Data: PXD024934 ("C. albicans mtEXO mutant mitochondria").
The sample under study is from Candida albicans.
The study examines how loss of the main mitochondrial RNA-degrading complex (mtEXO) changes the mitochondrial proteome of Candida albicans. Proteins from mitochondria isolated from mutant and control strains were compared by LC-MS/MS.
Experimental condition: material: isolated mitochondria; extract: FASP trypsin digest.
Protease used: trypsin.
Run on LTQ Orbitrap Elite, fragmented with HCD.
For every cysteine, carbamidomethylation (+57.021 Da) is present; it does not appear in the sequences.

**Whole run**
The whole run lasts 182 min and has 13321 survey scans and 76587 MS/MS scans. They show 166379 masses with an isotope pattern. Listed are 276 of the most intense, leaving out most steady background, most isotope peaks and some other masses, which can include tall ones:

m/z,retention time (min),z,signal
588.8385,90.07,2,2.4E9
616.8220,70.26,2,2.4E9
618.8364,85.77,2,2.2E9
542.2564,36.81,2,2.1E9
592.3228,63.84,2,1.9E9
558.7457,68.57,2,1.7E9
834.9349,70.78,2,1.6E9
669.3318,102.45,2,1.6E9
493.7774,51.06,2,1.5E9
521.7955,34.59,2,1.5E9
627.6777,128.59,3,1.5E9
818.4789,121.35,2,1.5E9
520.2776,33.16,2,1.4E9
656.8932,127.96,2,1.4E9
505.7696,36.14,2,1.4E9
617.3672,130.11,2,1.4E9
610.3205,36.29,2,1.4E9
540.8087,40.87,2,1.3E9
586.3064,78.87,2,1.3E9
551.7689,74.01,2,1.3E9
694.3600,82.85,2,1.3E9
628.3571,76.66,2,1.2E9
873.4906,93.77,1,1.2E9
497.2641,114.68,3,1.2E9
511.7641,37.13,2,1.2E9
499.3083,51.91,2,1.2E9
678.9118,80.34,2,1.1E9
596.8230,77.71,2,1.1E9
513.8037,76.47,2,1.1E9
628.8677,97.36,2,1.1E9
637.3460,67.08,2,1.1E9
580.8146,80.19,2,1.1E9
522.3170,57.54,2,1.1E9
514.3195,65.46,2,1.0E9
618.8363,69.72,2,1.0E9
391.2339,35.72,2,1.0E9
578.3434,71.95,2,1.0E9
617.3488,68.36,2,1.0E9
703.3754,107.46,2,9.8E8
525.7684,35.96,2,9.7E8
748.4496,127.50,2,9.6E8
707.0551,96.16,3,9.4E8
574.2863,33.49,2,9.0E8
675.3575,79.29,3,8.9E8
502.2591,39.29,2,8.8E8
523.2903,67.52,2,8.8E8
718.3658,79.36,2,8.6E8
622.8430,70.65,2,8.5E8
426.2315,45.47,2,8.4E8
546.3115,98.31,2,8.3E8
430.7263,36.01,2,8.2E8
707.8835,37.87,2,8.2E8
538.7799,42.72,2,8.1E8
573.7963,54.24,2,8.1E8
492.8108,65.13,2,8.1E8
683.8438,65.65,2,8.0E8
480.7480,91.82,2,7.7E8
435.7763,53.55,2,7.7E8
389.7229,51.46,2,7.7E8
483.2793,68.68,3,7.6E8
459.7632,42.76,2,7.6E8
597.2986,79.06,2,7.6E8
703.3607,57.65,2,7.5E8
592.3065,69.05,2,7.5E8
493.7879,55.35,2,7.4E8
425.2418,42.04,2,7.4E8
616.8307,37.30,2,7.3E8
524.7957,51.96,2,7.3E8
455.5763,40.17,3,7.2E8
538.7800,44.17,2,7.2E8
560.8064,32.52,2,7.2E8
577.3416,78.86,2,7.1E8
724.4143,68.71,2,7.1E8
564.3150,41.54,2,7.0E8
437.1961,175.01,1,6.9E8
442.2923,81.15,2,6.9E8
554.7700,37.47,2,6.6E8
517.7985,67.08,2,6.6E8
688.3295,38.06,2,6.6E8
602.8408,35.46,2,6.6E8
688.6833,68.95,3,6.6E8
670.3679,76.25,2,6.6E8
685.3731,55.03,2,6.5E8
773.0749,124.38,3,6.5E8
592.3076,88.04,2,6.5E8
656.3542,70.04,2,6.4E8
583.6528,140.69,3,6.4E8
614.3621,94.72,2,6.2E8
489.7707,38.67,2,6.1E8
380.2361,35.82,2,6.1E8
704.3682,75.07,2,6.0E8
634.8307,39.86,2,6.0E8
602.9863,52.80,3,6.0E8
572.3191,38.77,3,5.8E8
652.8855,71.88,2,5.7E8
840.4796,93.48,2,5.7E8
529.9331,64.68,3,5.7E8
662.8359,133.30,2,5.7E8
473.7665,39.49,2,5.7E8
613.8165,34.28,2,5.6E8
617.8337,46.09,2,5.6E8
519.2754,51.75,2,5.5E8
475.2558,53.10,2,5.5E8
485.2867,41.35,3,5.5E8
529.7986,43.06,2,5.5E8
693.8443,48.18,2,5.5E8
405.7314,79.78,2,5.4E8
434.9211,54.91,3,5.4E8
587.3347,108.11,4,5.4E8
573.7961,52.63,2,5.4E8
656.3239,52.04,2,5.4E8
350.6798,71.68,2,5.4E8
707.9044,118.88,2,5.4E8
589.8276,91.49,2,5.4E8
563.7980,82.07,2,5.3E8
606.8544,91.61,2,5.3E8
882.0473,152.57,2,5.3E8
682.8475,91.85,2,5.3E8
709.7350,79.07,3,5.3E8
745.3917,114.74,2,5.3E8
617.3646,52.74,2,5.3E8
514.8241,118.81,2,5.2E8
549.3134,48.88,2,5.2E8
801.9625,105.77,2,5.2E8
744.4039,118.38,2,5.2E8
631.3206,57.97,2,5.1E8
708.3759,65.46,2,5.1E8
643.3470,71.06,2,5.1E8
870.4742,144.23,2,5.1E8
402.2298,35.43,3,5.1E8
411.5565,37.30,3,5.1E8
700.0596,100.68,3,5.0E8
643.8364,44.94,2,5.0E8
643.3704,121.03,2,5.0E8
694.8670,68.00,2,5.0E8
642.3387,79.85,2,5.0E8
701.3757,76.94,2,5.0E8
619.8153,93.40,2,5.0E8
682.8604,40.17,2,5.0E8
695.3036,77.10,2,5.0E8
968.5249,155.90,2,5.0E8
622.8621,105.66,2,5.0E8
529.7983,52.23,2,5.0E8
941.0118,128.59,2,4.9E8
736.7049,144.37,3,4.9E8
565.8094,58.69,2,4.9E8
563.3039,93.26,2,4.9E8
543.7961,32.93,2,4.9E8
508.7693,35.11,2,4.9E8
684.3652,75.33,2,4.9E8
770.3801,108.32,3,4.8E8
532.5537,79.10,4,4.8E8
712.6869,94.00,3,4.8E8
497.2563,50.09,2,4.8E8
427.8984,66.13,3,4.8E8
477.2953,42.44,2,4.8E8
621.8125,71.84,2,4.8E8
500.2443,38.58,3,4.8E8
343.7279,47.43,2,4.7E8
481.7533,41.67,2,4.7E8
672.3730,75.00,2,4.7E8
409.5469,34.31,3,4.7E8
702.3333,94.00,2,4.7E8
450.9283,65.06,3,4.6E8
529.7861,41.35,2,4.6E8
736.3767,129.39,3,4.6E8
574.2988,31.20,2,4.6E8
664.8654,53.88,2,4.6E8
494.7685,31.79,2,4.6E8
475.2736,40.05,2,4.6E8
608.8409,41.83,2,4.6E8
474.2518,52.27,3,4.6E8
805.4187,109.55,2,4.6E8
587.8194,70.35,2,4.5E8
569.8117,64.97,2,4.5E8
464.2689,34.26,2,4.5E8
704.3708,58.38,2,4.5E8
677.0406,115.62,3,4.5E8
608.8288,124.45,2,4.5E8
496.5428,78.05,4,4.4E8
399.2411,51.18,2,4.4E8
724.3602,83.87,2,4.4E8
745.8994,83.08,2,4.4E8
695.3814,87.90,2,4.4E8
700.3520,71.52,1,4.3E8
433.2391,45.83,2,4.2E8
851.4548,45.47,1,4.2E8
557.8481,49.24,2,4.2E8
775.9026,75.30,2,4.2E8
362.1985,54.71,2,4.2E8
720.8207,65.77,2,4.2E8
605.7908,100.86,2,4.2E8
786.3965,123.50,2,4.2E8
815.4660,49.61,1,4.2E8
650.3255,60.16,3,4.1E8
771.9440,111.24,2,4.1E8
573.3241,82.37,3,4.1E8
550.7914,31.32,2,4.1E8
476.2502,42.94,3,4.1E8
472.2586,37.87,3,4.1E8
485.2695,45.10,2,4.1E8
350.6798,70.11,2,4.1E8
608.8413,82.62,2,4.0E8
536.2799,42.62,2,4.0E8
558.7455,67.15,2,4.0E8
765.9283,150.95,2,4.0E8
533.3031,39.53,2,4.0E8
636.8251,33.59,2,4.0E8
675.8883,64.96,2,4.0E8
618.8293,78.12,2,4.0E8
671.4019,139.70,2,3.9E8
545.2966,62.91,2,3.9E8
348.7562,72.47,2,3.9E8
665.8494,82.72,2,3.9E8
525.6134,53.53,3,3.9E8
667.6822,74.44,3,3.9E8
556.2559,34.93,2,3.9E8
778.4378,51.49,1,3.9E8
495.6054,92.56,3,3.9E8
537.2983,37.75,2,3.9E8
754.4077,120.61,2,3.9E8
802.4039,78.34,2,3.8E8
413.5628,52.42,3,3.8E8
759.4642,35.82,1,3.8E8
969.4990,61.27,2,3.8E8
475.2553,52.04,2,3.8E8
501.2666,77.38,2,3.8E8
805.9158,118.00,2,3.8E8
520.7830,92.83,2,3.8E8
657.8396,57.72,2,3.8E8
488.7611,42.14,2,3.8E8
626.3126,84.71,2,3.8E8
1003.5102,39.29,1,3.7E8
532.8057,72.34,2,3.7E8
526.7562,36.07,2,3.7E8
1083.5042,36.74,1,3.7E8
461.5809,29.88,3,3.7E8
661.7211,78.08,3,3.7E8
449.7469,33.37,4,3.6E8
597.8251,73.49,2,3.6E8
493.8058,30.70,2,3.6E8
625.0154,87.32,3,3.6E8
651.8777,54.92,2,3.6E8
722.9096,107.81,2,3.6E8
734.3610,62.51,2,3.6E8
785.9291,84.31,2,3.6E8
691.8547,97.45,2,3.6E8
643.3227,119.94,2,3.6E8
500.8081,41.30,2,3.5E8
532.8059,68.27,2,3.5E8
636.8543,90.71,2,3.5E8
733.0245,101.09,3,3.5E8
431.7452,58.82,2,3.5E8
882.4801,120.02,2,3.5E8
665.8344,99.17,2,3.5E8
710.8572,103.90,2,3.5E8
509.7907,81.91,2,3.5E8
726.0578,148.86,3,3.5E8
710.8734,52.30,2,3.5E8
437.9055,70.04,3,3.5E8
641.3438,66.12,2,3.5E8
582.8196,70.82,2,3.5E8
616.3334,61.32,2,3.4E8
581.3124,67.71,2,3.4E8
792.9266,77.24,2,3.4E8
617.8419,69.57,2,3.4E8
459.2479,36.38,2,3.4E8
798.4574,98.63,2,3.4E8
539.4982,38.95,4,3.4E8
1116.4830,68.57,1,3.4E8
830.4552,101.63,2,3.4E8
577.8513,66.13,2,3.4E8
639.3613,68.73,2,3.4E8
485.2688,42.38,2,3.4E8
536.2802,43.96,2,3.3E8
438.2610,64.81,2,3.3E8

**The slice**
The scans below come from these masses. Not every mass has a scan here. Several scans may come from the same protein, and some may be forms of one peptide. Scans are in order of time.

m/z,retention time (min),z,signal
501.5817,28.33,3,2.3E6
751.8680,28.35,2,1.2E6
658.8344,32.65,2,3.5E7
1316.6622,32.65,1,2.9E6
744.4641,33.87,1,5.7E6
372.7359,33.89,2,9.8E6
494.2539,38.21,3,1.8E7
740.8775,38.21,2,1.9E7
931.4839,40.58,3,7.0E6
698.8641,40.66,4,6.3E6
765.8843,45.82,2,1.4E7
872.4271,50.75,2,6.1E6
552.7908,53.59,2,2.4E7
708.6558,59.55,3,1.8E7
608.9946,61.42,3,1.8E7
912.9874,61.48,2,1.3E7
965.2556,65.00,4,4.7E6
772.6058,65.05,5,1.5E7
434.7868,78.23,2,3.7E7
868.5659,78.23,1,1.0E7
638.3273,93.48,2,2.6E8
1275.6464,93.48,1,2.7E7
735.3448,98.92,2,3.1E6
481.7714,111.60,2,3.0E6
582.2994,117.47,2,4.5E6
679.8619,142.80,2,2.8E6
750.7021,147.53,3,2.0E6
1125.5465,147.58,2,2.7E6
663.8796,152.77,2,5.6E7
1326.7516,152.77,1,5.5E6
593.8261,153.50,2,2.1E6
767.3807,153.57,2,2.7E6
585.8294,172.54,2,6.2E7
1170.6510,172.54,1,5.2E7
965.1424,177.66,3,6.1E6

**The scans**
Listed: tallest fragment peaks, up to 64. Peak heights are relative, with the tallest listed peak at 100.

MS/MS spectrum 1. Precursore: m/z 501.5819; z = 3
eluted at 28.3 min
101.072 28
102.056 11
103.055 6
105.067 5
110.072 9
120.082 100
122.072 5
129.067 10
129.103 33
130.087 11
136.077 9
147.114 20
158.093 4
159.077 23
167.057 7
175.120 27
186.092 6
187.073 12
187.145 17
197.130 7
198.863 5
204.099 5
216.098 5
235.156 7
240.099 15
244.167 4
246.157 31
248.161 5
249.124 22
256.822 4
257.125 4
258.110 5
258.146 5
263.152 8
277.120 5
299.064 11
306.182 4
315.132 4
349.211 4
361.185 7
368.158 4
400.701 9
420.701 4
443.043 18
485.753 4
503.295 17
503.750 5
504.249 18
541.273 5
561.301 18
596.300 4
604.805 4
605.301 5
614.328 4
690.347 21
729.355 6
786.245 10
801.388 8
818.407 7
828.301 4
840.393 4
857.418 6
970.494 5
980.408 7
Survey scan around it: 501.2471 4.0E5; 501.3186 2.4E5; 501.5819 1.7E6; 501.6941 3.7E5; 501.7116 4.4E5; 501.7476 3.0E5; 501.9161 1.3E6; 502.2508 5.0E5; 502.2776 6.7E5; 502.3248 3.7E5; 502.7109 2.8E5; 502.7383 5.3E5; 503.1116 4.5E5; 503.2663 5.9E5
Identified fragments:
ion	m/z
immonium F	120.08
y1-H2O	129.10
immonium Q	101.07
a2	249.12
y1	147.11
y1-NH3	130.09
immonium E	102.06
immonium H	110.07
y7	857.42
y6	729.36
y10-NH3 2+	605.30
b2	277.12
y2	248.16
y8	970.49
y9-NH3 2+	541.27
y10-H2O 2+	604.81
y5	614.33
y7-NH3	840.39
y3	349.21
y8 2+	485.75
y7-NH3 2+	420.70
Candidates:
1. FEQQIQDHQTTK, probability 99%

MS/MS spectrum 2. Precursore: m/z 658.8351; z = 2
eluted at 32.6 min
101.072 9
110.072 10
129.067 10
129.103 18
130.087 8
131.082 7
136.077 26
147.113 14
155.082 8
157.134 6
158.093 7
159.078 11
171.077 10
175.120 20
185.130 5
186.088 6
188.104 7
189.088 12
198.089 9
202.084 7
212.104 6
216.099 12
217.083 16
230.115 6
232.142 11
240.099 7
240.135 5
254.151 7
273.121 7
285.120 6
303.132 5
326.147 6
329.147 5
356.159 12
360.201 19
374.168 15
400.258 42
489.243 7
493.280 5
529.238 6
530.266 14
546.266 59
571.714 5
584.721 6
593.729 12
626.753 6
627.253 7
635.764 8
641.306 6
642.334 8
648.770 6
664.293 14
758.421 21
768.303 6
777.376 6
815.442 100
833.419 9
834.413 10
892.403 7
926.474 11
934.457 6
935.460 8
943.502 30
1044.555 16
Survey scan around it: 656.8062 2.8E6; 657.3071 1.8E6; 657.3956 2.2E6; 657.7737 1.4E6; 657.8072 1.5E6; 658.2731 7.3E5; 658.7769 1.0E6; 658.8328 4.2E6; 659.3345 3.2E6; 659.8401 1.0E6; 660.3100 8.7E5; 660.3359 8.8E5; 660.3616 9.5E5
Identified fragments:
ion	m/z
y8	815.44
y5	546.27
y9	943.50
y7	758.42
y1	175.12
y3	360.20
y10	1044.56
b4	374.17
internal-NT	216.10
b4-H2O	356.16
y2	232.14
b2	159.08
y9-NH3	926.47
immonium Q	101.07
internal-NT-H2O	198.09
y1-NH3	158.09
internal-NT-CO	188.10
a2	131.08
b3	273.12
y4	489.24
internal-SN	202.08
internal-TQ	230.12
y5-NH3	529.24
internal-SNT-H2O	285.12
internal-TQ-H2O	212.10
internal-QG	186.09
internal-SNT	303.13
Candidates:
1. ASNTQGVLGEQGR, probability 99%

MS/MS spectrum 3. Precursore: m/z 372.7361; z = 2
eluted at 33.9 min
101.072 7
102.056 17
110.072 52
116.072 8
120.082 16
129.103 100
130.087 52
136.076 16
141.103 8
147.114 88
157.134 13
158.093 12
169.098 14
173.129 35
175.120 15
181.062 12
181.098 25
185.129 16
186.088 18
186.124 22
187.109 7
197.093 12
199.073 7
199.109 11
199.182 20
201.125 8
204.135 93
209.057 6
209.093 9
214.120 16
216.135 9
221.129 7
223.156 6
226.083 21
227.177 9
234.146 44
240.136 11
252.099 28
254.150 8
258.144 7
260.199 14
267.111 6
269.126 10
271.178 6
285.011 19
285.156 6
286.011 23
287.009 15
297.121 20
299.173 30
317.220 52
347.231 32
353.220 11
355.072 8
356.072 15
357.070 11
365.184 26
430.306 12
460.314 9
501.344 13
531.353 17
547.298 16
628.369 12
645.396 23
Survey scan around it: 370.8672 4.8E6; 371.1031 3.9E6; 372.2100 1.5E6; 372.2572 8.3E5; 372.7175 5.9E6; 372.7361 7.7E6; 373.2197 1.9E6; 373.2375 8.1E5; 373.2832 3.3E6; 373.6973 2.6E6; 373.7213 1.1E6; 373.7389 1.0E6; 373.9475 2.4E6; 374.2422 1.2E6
Identified fragments:
ion	m/z
y1-H2O	129.10
y1	147.11
y1-NH3	130.09
y2	234.15
y3	347.23
internal-NAI	299.17
y6	645.40
a2	186.12
y5	531.35
b2	214.12
b2-NH3	197.09
y6-NH3	628.37
y4	460.31
y2-H2O	216.14
b3	285.16
Candidates:
1. VNAILSK, probability 99%

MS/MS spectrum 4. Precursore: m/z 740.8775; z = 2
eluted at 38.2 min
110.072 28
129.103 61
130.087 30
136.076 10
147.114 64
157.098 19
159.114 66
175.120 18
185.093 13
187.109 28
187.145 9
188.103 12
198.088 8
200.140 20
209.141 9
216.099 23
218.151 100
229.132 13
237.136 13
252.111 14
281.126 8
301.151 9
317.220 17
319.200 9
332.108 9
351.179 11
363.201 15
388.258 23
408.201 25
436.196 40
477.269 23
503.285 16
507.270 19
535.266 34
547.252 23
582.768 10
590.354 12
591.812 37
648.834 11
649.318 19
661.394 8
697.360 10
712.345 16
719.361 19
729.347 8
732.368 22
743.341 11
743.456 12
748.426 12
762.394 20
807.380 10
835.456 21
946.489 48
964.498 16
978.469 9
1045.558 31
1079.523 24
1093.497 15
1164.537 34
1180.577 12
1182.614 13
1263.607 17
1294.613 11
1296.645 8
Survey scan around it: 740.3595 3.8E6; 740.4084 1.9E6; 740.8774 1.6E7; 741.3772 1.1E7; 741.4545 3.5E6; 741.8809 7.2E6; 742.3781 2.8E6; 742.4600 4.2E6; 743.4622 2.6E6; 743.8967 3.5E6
Identified fragments:
ion	m/z
y2	218.15
y1	147.11
y1-H2O	129.10
y9	946.49
b4	436.20
y11 2+	591.81
b11	1164.54
b5	535.27
y10	1045.56
y1-NH3	130.09
immonium H	110.07
a4	408.20
y4	388.26
b10 2+	547.25
parent-NH3 2+	732.37
y2-H2O	200.14
b7	762.39
y7	719.36
a2	157.10
a5	507.27
b12	1263.61
y3	317.22
y5	503.29
b10	1093.50
internal-NH	252.11
y11	1182.61
b2	185.09
internal-HV	237.14
y12 2+	648.83
y7-H2O 2+	351.18
y13 2+	697.36
b11 2+	582.77
internal-HV-CO	209.14
internal-TDD	332.11
b9	978.47
b3-H2O	281.13
Candidates:
1. SPNHVNITDDAVAK, probability 99%

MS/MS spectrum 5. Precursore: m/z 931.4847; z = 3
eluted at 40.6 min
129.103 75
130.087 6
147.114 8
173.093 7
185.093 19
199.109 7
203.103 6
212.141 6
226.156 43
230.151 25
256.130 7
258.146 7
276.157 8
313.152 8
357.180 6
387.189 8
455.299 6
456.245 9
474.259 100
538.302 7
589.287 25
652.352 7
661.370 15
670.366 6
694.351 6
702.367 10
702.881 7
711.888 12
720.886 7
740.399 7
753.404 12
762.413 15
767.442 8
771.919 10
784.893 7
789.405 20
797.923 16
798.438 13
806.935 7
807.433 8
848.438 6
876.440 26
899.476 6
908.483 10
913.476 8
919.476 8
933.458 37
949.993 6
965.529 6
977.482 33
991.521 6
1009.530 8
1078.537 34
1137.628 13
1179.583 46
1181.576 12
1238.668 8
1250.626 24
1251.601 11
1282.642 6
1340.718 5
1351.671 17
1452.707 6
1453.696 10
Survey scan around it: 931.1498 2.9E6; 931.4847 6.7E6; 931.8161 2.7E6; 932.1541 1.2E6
Identified fragments:
ion	m/z
y4	474.26
y1-H2O	129.10
y11	1179.58
internal-KP	226.16
y10	1078.54
y9	977.48
y8	876.44
y5	589.29
b2	230.15
y12	1250.63
y7	789.41
internal-TT-H2O	185.09
y13	1351.67
b16-H2O 2+	797.92
b13-H2O 2+	661.37
b15-H2O 2+	762.41
b11	1137.63
b14-H2O 2+	711.89
y6	702.37
y4-H2O	456.25
internal-PNT	313.15
b12	1238.67
b16 2+ isotope	807.43
y2	276.16
y1	147.11
b7	767.44
b14 2+	720.89
b16 2+	806.94
internal-PKPNT	538.30
internal-TA	173.09
internal-TP	199.11
y2-H2O	258.15
internal-TT	203.10
b17-H2O 2+	848.44
b18-NH3 2+	899.48
b9	965.53
y1-NH3	130.09
b4	455.30
y14	1452.71
b2-H2O	212.14
b13 2+	670.37
b19-NH3 2+	949.99
Candidates:
1. TKPKPNTPTTATTTTATTTSSIDPTEK at M+1, probability 99%

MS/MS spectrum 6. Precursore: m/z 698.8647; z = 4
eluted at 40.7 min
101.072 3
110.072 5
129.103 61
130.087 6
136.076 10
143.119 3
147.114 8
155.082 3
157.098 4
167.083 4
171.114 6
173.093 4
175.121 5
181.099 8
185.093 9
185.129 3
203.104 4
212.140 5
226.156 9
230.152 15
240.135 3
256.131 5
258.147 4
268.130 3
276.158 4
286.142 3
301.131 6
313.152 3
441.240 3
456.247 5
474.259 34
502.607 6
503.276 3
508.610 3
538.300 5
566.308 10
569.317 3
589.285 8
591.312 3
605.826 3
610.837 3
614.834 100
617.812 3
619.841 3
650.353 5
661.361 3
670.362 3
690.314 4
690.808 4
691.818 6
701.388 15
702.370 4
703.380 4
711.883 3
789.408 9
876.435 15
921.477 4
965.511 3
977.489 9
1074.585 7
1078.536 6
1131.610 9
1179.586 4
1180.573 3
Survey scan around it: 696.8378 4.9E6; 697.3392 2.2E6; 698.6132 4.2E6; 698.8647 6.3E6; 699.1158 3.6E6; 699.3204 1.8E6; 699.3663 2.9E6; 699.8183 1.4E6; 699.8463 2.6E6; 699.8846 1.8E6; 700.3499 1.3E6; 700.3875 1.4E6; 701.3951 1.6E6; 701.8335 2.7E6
Identified fragments:
ion	m/z
y1-H2O	129.10
y4	474.26
y8	876.44
b2	230.15
y9	977.49
y7	789.41
y1	147.11
y5	589.29
y1-NH3	130.09
y10	1078.54
b16 3+	538.30
y4-H2O	456.25
b2-H2O	212.14
y6	702.37
y11	1179.59
y2-H2O	258.15
y2	276.16
internal-PNT	313.15
y5-H2O 2+	286.14
b11 2+	569.32
b12 2+	619.84
b14-H2O 2+	711.88
b12-H2O 2+	610.84
b13-H2O 2+	661.36
b13 2+	670.36
Candidates:
1. TKPKPNTPTTATTTTATTTSSIDPTEK at M+1, probability 99%

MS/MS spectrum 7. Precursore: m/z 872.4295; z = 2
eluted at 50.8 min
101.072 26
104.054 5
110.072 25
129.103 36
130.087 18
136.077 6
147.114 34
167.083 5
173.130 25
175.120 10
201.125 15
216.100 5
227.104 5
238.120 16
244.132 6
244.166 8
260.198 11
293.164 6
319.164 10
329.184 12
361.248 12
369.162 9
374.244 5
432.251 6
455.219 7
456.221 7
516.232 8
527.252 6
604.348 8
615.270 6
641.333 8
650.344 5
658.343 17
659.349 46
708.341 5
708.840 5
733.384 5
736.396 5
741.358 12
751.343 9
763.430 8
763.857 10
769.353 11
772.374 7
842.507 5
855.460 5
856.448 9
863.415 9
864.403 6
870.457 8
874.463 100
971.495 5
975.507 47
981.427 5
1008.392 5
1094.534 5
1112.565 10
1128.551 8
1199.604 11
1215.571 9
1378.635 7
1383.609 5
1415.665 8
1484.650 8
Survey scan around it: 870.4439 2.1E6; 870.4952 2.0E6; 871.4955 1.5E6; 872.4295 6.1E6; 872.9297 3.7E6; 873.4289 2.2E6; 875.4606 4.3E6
Identified fragments:
ion	m/z
y9	975.51
y1-H2O	129.10
y1	147.11
immonium Q	101.07
immonium H	110.07
a2	173.13
y1-NH3	130.09
b2	201.13
y3	361.25
a7	741.36
b3	329.18
y2	260.20
y11	1199.60
b7	769.35
y14-NH3 2+	763.86
y10	1112.57
b7-H2O	751.34
parent-H2O 2+	863.42
b14	1484.65
y7	763.43
y13	1415.67
y14 2+	772.37
b5-H2O	527.25
b6-NH3	615.27
y13 2+ isotope	708.84
y13 2+	708.34
internal-QS	216.10
b9	981.43
b13	1383.61
y6	650.34
Candidates:
1. SLQSESHPDISSDTIK, probability 99%

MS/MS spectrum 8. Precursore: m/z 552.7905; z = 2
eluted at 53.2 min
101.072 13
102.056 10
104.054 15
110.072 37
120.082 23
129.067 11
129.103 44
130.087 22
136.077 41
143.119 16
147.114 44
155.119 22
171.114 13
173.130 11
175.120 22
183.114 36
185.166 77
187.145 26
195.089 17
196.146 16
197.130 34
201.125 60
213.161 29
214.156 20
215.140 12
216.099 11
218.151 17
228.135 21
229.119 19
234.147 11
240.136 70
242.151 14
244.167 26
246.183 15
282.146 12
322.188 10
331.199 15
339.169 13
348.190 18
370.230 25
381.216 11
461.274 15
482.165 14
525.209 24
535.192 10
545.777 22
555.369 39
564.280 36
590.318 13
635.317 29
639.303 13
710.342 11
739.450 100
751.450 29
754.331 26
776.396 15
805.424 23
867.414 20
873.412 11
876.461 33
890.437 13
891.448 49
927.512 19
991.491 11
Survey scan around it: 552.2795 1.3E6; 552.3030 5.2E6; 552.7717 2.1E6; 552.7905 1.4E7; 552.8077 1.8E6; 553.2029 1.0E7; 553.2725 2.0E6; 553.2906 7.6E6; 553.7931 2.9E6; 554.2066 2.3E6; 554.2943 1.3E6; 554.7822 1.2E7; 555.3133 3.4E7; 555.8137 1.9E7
Identified fragments:
ion	m/z
y1	147.11
y1-H2O	129.10
b2-H2O	197.13
a2	187.15
y1-NH3	130.09
y3	348.19
y4	461.27
y6	776.40
y5	590.32
y7	890.44
b2	215.14
y7-NH3	873.41
y2	234.15
y8	991.49
immonium E	102.06
Candidates:
1. ITNWEINSK, probability 99%
Probable co-eluting peptide: EVAGLAPYER/2 at m/z 552.79, with y1 175.12, b2 229.12, y4 564.28, y5 635.32, y7 805.42, y8 876.46

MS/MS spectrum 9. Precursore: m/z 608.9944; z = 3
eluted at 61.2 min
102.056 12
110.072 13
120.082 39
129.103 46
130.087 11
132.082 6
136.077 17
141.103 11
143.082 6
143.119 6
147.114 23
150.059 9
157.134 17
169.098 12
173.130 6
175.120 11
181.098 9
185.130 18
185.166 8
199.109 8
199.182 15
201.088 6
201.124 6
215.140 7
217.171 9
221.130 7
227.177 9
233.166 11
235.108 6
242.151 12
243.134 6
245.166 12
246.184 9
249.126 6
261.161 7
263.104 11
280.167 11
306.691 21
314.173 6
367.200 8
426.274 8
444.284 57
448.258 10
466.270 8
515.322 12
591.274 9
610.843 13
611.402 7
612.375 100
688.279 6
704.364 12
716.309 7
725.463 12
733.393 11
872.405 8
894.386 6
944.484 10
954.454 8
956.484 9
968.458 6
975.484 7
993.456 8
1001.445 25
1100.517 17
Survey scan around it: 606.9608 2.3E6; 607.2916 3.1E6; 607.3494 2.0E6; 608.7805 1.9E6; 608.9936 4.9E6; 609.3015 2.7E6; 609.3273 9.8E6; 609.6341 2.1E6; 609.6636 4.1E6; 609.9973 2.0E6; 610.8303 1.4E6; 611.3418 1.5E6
Identified fragments:
ion	m/z
y6	612.38
y4	444.28
y1-H2O	129.10
b9	1001.45
y1	147.11
y6 2+	306.69
b2	185.13
a2	157.13
b10	1100.52
immonium E	102.06
internal-PA	169.10
y5	515.32
y7	725.46
y1-NH3	130.09
internal-PA-CO	141.10
y2	246.18
internal-PT-H2O	181.10
b4-H2O	367.20
b8	872.41
internal-PAPTV	466.27
y4-H2O	426.27
internal-PT	199.11
internal-TV	201.12
internal-AE	201.09
b3	314.17
internal-TV-CO	173.13
Candidates:
1. IAEAKDEDEVIPAPTVK, probability 99%

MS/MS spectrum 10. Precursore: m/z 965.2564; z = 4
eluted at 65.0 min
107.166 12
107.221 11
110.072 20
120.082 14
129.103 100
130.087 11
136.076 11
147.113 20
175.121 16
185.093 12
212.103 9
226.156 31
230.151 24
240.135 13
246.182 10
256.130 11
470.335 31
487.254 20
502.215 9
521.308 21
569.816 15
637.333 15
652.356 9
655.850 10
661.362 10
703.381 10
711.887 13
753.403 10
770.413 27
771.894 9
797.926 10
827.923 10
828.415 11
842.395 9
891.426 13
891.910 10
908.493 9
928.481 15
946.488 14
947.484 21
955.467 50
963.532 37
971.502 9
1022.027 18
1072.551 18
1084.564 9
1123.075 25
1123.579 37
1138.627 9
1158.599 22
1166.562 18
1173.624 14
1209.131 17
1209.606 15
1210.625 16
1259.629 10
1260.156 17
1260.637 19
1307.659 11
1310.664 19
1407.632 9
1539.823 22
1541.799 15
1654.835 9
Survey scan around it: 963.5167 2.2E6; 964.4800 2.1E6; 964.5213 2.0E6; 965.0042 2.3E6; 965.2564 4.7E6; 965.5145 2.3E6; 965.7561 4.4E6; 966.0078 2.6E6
Identified fragments:
ion	m/z
y1-H2O	129.10
y20 2+ isotope	1123.58
y4	470.34
y13 2+	770.41
y20 2+	1123.08
b2	230.15
y21 2+	1158.60
y13	1539.82
y1	147.11
immonium H	110.07
y19 2+	1072.55
y18 2+	1022.03
y22 2+	1209.13
b11 2+	569.82
immonium F	120.08
y1-NH3	130.09
y23 2+	1259.63
y14 2+	827.92
y14	1654.84
y17 2+	971.50
b11	1138.63
y9	1084.56
b15 2+	771.89
Candidates:
1. TKPKPN[Deamidated]TPTTATTTTATTTSSIDPTEKDFQSHPILK, probability 50%
2. TKPKPNTPTTATTTTATTTSSIDPTEKDFQSHPILK at M+1, probability 40%
Deamidation and a 13C precursor both add about 1 Da.

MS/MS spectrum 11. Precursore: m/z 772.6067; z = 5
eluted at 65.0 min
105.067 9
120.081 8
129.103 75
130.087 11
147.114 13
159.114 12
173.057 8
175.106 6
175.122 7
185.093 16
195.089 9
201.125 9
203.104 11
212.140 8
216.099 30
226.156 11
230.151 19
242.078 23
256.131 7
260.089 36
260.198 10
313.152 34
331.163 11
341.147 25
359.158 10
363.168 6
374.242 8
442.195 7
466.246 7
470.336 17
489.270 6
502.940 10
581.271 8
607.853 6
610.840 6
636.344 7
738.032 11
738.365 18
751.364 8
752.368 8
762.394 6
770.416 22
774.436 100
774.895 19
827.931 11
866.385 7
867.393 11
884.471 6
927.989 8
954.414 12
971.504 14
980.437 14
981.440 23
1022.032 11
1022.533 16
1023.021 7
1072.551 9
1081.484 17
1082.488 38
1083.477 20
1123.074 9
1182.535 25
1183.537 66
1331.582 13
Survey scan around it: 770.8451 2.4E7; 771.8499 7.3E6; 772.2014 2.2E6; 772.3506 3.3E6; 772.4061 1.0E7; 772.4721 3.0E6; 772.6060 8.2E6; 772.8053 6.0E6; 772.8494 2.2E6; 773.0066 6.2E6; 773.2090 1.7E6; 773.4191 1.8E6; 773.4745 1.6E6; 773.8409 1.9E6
Identified fragments:
ion	m/z
y1-H2O	129.10
y13 2+	770.42
b2	230.15
y4	470.34
y18 2+ isotope	1022.53
y17 2+	971.50
y1	147.11
y18 2+	1022.03
y1-NH3	130.09
y14 2+	827.93
y2	260.20
y20 2+	1123.07
y19 2+	1072.55
immonium F	120.08
y16 2+	927.99
b2-H2O	212.14
b12-H2O 2+	610.84
y15 2+	884.47
Candidates:
1. TKPKPNTPTTATTTTATTTSSIDPTEKDFQSHPILK at M+2, probability 80%
2. TKPKPN[Deamidated]TPTTATTTTATTTSSIDPTEKDFQSHPILK at M+1, probability 5%
Deamidation and a 13C precursor both add about 1 Da.

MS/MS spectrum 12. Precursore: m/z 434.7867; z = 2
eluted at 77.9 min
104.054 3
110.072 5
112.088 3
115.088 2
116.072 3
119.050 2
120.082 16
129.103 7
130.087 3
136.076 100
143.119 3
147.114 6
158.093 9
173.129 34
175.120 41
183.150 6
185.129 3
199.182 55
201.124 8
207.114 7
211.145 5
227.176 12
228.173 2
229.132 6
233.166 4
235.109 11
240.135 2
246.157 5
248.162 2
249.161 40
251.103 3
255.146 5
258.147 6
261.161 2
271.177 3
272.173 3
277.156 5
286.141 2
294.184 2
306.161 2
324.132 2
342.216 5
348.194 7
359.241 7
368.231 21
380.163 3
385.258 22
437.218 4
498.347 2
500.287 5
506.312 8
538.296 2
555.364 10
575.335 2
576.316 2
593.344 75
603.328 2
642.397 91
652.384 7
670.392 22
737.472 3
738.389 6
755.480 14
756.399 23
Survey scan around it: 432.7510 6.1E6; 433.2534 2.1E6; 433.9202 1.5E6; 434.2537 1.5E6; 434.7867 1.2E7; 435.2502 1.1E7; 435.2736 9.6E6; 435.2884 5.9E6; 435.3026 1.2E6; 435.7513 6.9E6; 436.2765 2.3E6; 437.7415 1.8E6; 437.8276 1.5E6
Identified fragments:
ion	m/z
y6	642.40
a2	199.18
y1	175.12
y3	385.26
y3-NH3	368.23
y7	755.48
b2	227.18
y5	555.36
y1-NH3	158.09
internal-LSG	258.15
immonium R-NH3	112.09
y2-NH3	271.18
y7-H2O	737.47
internal-LSG-H2O	240.14
y4	498.35
Candidates:
1. LLSGLPIR, probability 99%

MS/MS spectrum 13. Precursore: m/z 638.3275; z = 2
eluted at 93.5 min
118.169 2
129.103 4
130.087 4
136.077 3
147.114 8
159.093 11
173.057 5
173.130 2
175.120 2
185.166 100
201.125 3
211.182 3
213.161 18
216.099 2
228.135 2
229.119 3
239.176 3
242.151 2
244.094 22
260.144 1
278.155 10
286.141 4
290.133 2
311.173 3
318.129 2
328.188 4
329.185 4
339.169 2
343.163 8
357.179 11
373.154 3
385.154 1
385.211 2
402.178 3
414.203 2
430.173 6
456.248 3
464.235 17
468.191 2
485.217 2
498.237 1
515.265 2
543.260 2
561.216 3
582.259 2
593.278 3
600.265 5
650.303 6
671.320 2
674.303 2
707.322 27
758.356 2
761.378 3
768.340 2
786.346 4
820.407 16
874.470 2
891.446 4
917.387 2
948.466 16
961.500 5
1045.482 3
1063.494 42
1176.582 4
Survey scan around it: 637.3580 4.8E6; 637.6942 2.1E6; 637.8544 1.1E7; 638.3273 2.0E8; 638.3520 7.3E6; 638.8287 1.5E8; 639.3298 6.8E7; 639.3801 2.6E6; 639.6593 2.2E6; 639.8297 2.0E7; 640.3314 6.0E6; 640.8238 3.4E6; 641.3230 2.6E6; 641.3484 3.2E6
Identified fragments:
ion	m/z
a2	185.17
y10	1063.49
y6	707.32
internal-DGA	244.09
b2	213.16
y3	464.24
y9	948.47
y7	820.41
internal-IDGA	357.18
immonium W	159.09
y2	278.16
y1	147.11
y5	650.30
internal-GGEW	430.17
internal-DG	173.06
y1-H2O	129.10
internal-IDG	286.14
y8	891.45
y11	1176.58
b3	328.19
y1-NH3	130.09
internal-ID-CO	201.13
internal-ID	229.12
b5	456.25
y10-H2O	1045.48
internal-GEW	373.15
y4	593.28
internal-WM-CO	290.13
internal-WM	318.13
b4	385.21
internal-LGG	228.14
internal-GAL	242.15
y2-H2O	260.14
Candidates:
1. VIDGALGGEWMK, probability 99%

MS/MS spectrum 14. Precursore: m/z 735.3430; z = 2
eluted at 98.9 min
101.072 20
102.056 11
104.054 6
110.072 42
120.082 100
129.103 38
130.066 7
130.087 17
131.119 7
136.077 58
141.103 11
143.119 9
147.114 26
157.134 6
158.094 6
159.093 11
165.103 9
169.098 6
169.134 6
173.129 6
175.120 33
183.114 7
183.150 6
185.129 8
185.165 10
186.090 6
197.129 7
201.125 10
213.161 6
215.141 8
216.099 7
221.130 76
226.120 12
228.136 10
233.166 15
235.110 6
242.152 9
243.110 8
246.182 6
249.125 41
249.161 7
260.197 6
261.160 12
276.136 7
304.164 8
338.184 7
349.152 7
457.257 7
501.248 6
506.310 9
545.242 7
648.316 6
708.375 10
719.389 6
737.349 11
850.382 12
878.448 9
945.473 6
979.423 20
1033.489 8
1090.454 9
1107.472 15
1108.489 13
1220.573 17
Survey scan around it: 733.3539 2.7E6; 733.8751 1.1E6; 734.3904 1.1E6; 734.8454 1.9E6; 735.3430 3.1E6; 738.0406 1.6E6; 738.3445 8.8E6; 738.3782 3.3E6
Identified fragments:
ion	m/z
immonium F	120.08
a2	221.13
immonium Y	136.08
b2	249.13
y1	175.12
immonium Q	101.07
y7	979.42
y9	1220.57
internal-FL-CO	233.17
y8	1107.47
internal-FL	261.16
y6	850.38
immonium E	102.06
internal-LQ	242.15
y8-NH3	1090.45
y8-H2O 2+	545.24
y2	338.18
y3	501.25
internal-SF	235.11
y1-NH3	158.09
y4	648.32
Candidates:
1. TFLQEDSFYYR at M+1, probability 99%

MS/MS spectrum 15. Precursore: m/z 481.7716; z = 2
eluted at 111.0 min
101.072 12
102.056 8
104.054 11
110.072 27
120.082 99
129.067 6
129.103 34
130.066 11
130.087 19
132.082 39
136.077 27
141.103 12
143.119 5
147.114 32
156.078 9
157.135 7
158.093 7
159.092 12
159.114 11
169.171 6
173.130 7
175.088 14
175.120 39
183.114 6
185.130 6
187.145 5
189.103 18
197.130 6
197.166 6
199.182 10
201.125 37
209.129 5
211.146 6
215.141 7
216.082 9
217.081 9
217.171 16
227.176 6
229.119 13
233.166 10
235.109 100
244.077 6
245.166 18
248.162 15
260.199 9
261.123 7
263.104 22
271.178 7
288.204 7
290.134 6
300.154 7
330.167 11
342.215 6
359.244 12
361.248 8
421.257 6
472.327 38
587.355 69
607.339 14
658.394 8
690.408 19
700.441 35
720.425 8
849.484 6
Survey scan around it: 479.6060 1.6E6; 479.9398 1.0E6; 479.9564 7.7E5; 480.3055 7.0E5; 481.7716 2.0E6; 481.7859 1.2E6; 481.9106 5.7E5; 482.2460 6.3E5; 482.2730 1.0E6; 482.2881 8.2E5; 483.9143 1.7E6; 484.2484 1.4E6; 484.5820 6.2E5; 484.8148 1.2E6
Identified fragments:
ion	m/z
a2	235.11
immonium F	120.08
y5	587.36
y1	175.12
y4	472.33
internal-ID-CO	201.13
y6	700.44
b2	263.10
internal-ID	229.12
y3	359.24
y2-NH3	271.18
y2	288.20
y1-NH3	158.09
internal-IA-CO	157.14
y3-NH3	342.22
internal-IA	185.13
Candidates:
1. DFIDIAIR, probability 99%

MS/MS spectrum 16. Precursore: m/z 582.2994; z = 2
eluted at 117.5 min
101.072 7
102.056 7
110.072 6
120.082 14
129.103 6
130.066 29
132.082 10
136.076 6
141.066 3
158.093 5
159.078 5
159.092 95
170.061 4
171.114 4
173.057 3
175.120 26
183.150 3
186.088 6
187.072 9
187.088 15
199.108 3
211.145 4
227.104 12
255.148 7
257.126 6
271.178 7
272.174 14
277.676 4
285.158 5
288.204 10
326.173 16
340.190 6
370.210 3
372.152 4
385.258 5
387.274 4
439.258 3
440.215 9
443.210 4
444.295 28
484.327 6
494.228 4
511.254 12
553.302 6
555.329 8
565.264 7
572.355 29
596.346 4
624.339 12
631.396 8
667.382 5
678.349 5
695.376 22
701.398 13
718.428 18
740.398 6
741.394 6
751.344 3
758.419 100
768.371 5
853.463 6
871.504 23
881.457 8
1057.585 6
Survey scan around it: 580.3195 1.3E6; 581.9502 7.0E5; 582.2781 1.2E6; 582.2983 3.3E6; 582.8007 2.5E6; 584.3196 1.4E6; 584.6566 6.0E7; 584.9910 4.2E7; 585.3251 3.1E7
Identified fragments: -
Candidates: none found

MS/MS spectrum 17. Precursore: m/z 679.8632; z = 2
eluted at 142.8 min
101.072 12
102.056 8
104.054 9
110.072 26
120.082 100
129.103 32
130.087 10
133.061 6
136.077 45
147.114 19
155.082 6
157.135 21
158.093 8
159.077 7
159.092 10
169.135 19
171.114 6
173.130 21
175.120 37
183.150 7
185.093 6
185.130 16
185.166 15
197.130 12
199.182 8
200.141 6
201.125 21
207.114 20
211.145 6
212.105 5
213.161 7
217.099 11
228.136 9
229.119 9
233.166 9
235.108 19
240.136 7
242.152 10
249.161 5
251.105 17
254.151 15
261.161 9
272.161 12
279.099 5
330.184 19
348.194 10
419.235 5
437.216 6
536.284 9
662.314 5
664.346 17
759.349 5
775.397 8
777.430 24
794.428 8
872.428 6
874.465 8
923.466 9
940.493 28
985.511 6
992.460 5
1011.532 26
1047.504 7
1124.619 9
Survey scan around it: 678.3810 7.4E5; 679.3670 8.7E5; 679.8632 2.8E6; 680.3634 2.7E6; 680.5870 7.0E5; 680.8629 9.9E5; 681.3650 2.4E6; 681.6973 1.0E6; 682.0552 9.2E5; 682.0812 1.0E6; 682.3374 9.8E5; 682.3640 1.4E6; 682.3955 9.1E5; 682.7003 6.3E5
Identified fragments:
ion	m/z
immonium F	120.08
immonium Y	136.08
y1	175.12
y7	940.49
y8	1011.53
y6	777.43
internal-SL-CO	173.13
internal-LA-CO	157.14
internal-SL	201.13
a2	207.11
b2	235.11
b3-H2O	330.18
y5	664.35
internal-LA	185.13
internal-SLA-H2O	254.15
immonium Q	101.07
internal-SLA	272.16
b2-H2O	217.10
internal-LQ	242.15
b3	348.19
y7-NH3	923.47
y9	1124.62
y4	536.28
internal-QV	228.14
y1-NH3	158.09
y3	437.22
internal-QV-CO	200.14
b4	419.24
Candidates:
1. FSLAYLQVFDR, probability 99%

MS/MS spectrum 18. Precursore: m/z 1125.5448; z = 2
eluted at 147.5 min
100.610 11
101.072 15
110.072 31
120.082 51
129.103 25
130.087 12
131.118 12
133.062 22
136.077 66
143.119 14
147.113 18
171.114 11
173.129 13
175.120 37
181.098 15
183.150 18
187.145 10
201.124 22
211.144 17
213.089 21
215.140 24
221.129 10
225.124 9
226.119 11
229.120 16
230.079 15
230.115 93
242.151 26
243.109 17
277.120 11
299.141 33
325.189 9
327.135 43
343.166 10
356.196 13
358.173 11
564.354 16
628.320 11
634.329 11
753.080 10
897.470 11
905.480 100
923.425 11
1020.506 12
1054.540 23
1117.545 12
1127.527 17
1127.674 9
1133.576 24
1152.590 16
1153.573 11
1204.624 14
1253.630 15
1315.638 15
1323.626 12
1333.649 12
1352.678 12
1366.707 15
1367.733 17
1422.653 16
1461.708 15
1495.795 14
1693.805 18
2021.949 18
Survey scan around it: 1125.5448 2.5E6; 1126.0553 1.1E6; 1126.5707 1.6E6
Identified fragments:
ion	m/z
y7	905.48
immonium Y	136.08
b2	327.14
y1	175.12
a2	299.14
y9	1133.58
y14	1693.81
b12-H2O	1422.65
y4	564.35
immonium Q	101.07
y12	1461.71
y11-NH3	1315.64
y10	1204.62
y8	1020.51
Candidates:
1. YYVETMEQALDPEDLIYR at M+2, probability 90%

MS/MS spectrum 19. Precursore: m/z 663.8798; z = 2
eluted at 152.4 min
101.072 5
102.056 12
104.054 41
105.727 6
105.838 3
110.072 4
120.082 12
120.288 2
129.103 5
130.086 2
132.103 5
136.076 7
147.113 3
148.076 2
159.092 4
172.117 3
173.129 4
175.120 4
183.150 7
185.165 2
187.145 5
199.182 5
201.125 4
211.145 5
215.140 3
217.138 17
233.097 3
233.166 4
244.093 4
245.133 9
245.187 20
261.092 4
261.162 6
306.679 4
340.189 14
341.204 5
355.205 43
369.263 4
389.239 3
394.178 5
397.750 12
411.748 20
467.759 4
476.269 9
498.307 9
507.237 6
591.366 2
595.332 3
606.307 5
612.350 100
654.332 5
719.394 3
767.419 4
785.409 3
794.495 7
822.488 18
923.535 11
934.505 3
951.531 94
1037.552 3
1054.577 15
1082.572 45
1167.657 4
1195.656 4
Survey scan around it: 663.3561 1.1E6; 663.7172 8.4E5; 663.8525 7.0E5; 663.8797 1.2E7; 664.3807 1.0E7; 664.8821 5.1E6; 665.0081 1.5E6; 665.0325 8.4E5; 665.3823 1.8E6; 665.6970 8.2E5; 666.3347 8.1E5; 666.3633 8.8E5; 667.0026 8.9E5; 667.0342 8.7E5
Identified fragments:
ion	m/z
b5	612.35
b8	951.53
b9	1082.57
b6 2+	355.21
immonium M	104.05
b7 2+	411.75
y2	245.19
b7	822.49
internal-ML-CO	217.14
a9	1054.58
internal-PLE	340.19
immonium E	102.06
a8	923.54
b4	498.31
b8 2+	476.27
internal-ML	245.13
a7	794.50
internal-PL-CO	183.15
y1	132.10
internal-PL	211.15
b5 2+	306.68
b8-NH3 2+	467.76
internal-EM	261.09
internal-EN	244.09
a10	1167.66
b3	369.26
b10	1195.66
b8-NH3	934.51
internal-EM-CO	233.10
Candidates:
1. RIVENPLEMLI, probability 99%

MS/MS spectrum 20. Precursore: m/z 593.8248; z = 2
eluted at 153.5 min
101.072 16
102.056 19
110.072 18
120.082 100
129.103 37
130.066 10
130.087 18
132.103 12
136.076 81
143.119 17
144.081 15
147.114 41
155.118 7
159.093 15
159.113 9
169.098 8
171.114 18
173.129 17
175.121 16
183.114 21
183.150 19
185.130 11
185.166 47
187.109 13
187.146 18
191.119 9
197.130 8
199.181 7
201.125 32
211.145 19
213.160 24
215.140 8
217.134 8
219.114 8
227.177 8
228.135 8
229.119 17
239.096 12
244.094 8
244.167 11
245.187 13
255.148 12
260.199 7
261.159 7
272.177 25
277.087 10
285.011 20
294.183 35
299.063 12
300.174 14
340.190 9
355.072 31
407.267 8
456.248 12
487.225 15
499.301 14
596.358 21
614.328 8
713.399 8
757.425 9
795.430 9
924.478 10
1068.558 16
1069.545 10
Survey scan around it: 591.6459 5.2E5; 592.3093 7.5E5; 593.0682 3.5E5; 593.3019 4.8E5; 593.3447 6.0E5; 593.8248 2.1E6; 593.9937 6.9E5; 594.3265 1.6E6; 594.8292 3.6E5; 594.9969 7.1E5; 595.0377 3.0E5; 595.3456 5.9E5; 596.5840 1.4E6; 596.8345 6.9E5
Identified fragments:
ion	m/z
a2	185.17
b2	213.16
immonium E	102.06
y2	245.19
y1	132.10
b4	456.25
b7	795.43
y6-H2O	713.40
y2-H2O	227.18
Candidates:
1. IVENPLEM[Oxidation]LI, probability 90%

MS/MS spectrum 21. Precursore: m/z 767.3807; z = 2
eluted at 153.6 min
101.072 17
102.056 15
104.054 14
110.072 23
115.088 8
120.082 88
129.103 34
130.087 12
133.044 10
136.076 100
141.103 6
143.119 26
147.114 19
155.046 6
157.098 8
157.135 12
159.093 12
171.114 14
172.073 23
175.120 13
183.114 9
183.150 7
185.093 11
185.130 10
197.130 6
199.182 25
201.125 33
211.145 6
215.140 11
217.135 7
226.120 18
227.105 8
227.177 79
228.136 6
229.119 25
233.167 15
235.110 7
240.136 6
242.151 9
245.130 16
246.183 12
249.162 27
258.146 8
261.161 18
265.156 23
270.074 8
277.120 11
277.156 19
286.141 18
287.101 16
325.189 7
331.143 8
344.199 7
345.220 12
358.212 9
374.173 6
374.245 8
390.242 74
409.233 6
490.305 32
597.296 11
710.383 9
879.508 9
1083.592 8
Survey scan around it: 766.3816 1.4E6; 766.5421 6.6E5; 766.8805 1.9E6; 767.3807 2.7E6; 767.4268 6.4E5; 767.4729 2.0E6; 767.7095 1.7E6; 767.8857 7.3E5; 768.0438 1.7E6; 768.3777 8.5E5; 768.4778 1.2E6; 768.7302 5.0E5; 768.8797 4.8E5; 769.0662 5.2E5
Identified fragments: -
Candidates: none found

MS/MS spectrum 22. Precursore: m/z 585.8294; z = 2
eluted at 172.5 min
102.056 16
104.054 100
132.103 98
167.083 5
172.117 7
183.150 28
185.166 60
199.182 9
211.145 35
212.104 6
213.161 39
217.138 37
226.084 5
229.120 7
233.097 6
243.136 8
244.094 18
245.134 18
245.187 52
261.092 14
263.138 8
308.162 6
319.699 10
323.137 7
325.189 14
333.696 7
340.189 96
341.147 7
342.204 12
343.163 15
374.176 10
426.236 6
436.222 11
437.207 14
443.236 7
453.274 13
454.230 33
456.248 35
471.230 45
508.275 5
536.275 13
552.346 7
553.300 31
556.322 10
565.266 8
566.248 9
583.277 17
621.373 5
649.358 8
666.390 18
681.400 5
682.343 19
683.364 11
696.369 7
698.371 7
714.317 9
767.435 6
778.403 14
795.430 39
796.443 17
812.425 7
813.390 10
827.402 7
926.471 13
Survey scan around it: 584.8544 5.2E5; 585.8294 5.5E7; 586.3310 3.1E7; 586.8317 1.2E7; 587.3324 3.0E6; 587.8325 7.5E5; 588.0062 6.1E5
Compared with scan 20, this peptide measures about 15.99 Da lighter. The peaks in common include that scan's b2, b4, b7, y1 and y2.
Identified fragments:
ion	m/z
immonium M	104.05
y1	132.10
internal-PLE	340.19
a2	185.17
y2	245.19
internal-PLEM	471.23
b2	213.16
b7	795.43
internal-ML-CO	217.14
b4	456.25
internal-PL	211.15
internal-ENPL	454.23
b5	553.30
internal-PL-CO	183.15
internal-ML	245.13
b6	666.39
internal-EN	244.09
immonium E	102.06
internal-VEN	343.16
internal-NPL	325.19
internal-EM	261.09
b7-NH3	778.40
b5-NH3	536.28
b8	926.47
b3	342.20
internal-LEM	374.18
internal-LE	243.14
b6-NH3	649.36
internal-ENP	341.15
internal-VE	229.12
internal-ENP-H2O	323.14
y7-NH3	812.43
internal-NP	212.10
internal-EM-CO	233.10
a7	767.44
internal-EN-H2O	226.08
Candidates:
1. IVENPLEMLI, probability 99%

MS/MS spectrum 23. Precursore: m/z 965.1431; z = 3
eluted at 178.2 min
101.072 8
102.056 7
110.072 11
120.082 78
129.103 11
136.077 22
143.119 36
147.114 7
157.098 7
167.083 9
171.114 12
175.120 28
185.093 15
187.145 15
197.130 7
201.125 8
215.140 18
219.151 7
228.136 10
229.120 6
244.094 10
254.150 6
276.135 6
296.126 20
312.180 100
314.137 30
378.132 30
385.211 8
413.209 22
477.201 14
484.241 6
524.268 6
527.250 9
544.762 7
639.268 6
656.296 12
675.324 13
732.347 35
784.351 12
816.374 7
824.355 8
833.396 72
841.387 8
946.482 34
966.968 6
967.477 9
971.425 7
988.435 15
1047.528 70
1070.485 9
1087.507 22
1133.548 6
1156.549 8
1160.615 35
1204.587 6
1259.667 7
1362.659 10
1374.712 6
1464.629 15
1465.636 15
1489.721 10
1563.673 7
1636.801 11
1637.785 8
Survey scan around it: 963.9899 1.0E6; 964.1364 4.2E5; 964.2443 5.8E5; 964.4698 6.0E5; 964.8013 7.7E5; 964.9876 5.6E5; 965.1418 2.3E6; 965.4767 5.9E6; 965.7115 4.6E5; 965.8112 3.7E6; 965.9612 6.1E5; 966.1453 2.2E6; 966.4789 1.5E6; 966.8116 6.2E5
Identified fragments:
ion	m/z
y2	312.18
immonium F	120.08
y7	833.40
y9	1047.53
a2	143.12
y10	1160.62
y6	732.35
y8	946.48
internal-PSE	314.14
internal-FDD	378.13
y1	175.12
internal-VPSE	413.21
internal-PSE-H2O	296.13
internal-IT	215.14
internal-IT-CO	187.15
internal-PS	185.09
internal-VFDD	477.20
y5	675.32
internal-PSEVNE	656.30
b2	171.11
immonium H	110.07
y14	1636.80
internal-NE	244.09
internal-PSEVN	527.25
internal-PS-H2O	167.08
immonium Q	101.07
internal-EV-CO	201.13
internal-PS-CO	157.10
internal-VP	197.13
immonium E	102.06
y7-NH3	816.37
y12	1374.71
y9 2+	524.27
internal-EV	229.12
b5	484.24
Candidates:
1. AVPSEVNEQGFVFDDVITITGTFDHR, probability 99%

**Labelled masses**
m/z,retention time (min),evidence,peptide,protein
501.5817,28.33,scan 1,FEQQIQDHQTTK,BMT1
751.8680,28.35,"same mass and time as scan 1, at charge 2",FEQQIQDHQTTK,BMT1
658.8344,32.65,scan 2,ASNTQGVLGEQGR,RPS3
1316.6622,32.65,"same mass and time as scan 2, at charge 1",ASNTQGVLGEQGR,RPS3
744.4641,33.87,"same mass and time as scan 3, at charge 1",VNAILSK,RPS3
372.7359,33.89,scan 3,VNAILSK,RPS3
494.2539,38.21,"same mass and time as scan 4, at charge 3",SPNHVNITDDAVAK,J-type chaperone (Q5ACW3)
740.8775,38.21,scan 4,SPNHVNITDDAVAK,J-type chaperone (Q5ACW3)
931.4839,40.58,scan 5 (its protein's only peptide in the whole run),TKPKPNTPTTATTTTATTTSSIDPTEK at M+1,Uncharacterized protein (A0A1D8PH47) (rests on one peptide)
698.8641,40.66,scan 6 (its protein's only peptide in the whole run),TKPKPNTPTTATTTTATTTSSIDPTEK at M+1,Uncharacterized protein (A0A1D8PH47) (rests on one peptide)
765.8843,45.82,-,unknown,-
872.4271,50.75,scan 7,SLQSESHPDISSDTIK,J-type chaperone (Q5ACW3)
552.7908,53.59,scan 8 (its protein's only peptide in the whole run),ITNWEINSK,Uncharacterized protein (A0A1D8PH47) (rests on one peptide)
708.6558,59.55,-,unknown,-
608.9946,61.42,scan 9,IAEAKDEDEVIPAPTVK,RPS3
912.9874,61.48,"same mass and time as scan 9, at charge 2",IAEAKDEDEVIPAPTVK,RPS3
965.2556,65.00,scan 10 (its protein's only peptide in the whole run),TKPKPN[Deamidated]TPTTATTTTATTTSSIDPTEKDFQSHPILK (uncertain),Uncharacterized protein (A0A1D8PH47) (rests on one peptide)
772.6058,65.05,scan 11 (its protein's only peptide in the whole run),TKPKPNTPTTATTTTATTTSSIDPTEKDFQSHPILK at M+2 (uncertain),Uncharacterized protein (A0A1D8PH47) (rests on one peptide)
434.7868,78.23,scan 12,LLSGLPIR,RPS3
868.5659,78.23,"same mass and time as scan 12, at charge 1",LLSGLPIR,RPS3
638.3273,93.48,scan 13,VIDGALGGEWMK,LAT1
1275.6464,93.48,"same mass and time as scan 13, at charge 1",VIDGALGGEWMK,LAT1
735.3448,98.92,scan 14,TFLQEDSFYYR at M+1,BMT1
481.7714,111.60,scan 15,DFIDIAIR,RPS3
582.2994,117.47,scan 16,unknown,-
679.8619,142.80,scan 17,FSLAYLQVFDR,BMT1
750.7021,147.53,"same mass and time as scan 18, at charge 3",YYVETMEQALDPEDLIYR at M+2,BMT1
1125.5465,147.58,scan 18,YYVETMEQALDPEDLIYR at M+2,BMT1
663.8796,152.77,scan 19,RIVENPLEMLI,LAT1
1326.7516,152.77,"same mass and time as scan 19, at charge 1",RIVENPLEMLI,LAT1
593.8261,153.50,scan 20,IVENPLEM[Oxidation]LI,LAT1
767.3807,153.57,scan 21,unknown,-
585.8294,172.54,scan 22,IVENPLEMLI,LAT1
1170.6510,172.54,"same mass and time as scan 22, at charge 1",IVENPLEMLI,LAT1
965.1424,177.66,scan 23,AVPSEVNEQGFVFDDVITITGTFDHR,LAT1

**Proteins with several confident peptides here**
- Scans 1, 14, 17 and 18: 4 peptides of Beta-mannosyltransferase 1 (BMT1, Q5ADQ9). These scans cover residues 79-90, 122-139, 204-214 and 270-280 of its 684 residues.
- Scans 2, 3, 9, 12 and 15: 5 peptides of Small ribosomal subunit protein uS3 (RPS3, A0A1D8PSV5). These scans cover residues 2-8, 53-65, 110-117, 167-174 and 209-225 of its 251 residues.
- Scans 4 and 7: 2 peptides of J-type chaperone (CAALFM_C200290WA, Q5ACW3). These scans cover residues 53-68 and 94-107 of its 209 residues.
- Scans 5, 6, 8, 10 and 11: 3 peptides of Uncharacterized protein (CAALFM_C204300CA, A0A1D8PH47). These scans cover residues 56-91 and 164-172 of its 252 residues.
- Scans 13, 19, 20, 22 and 23: 4 peptides of Acetyltransferase component of pyruvate dehydrogenase complex (LAT1, Q5AGX8). These scans cover residues 426-463 and 467-477 of its 477 residues.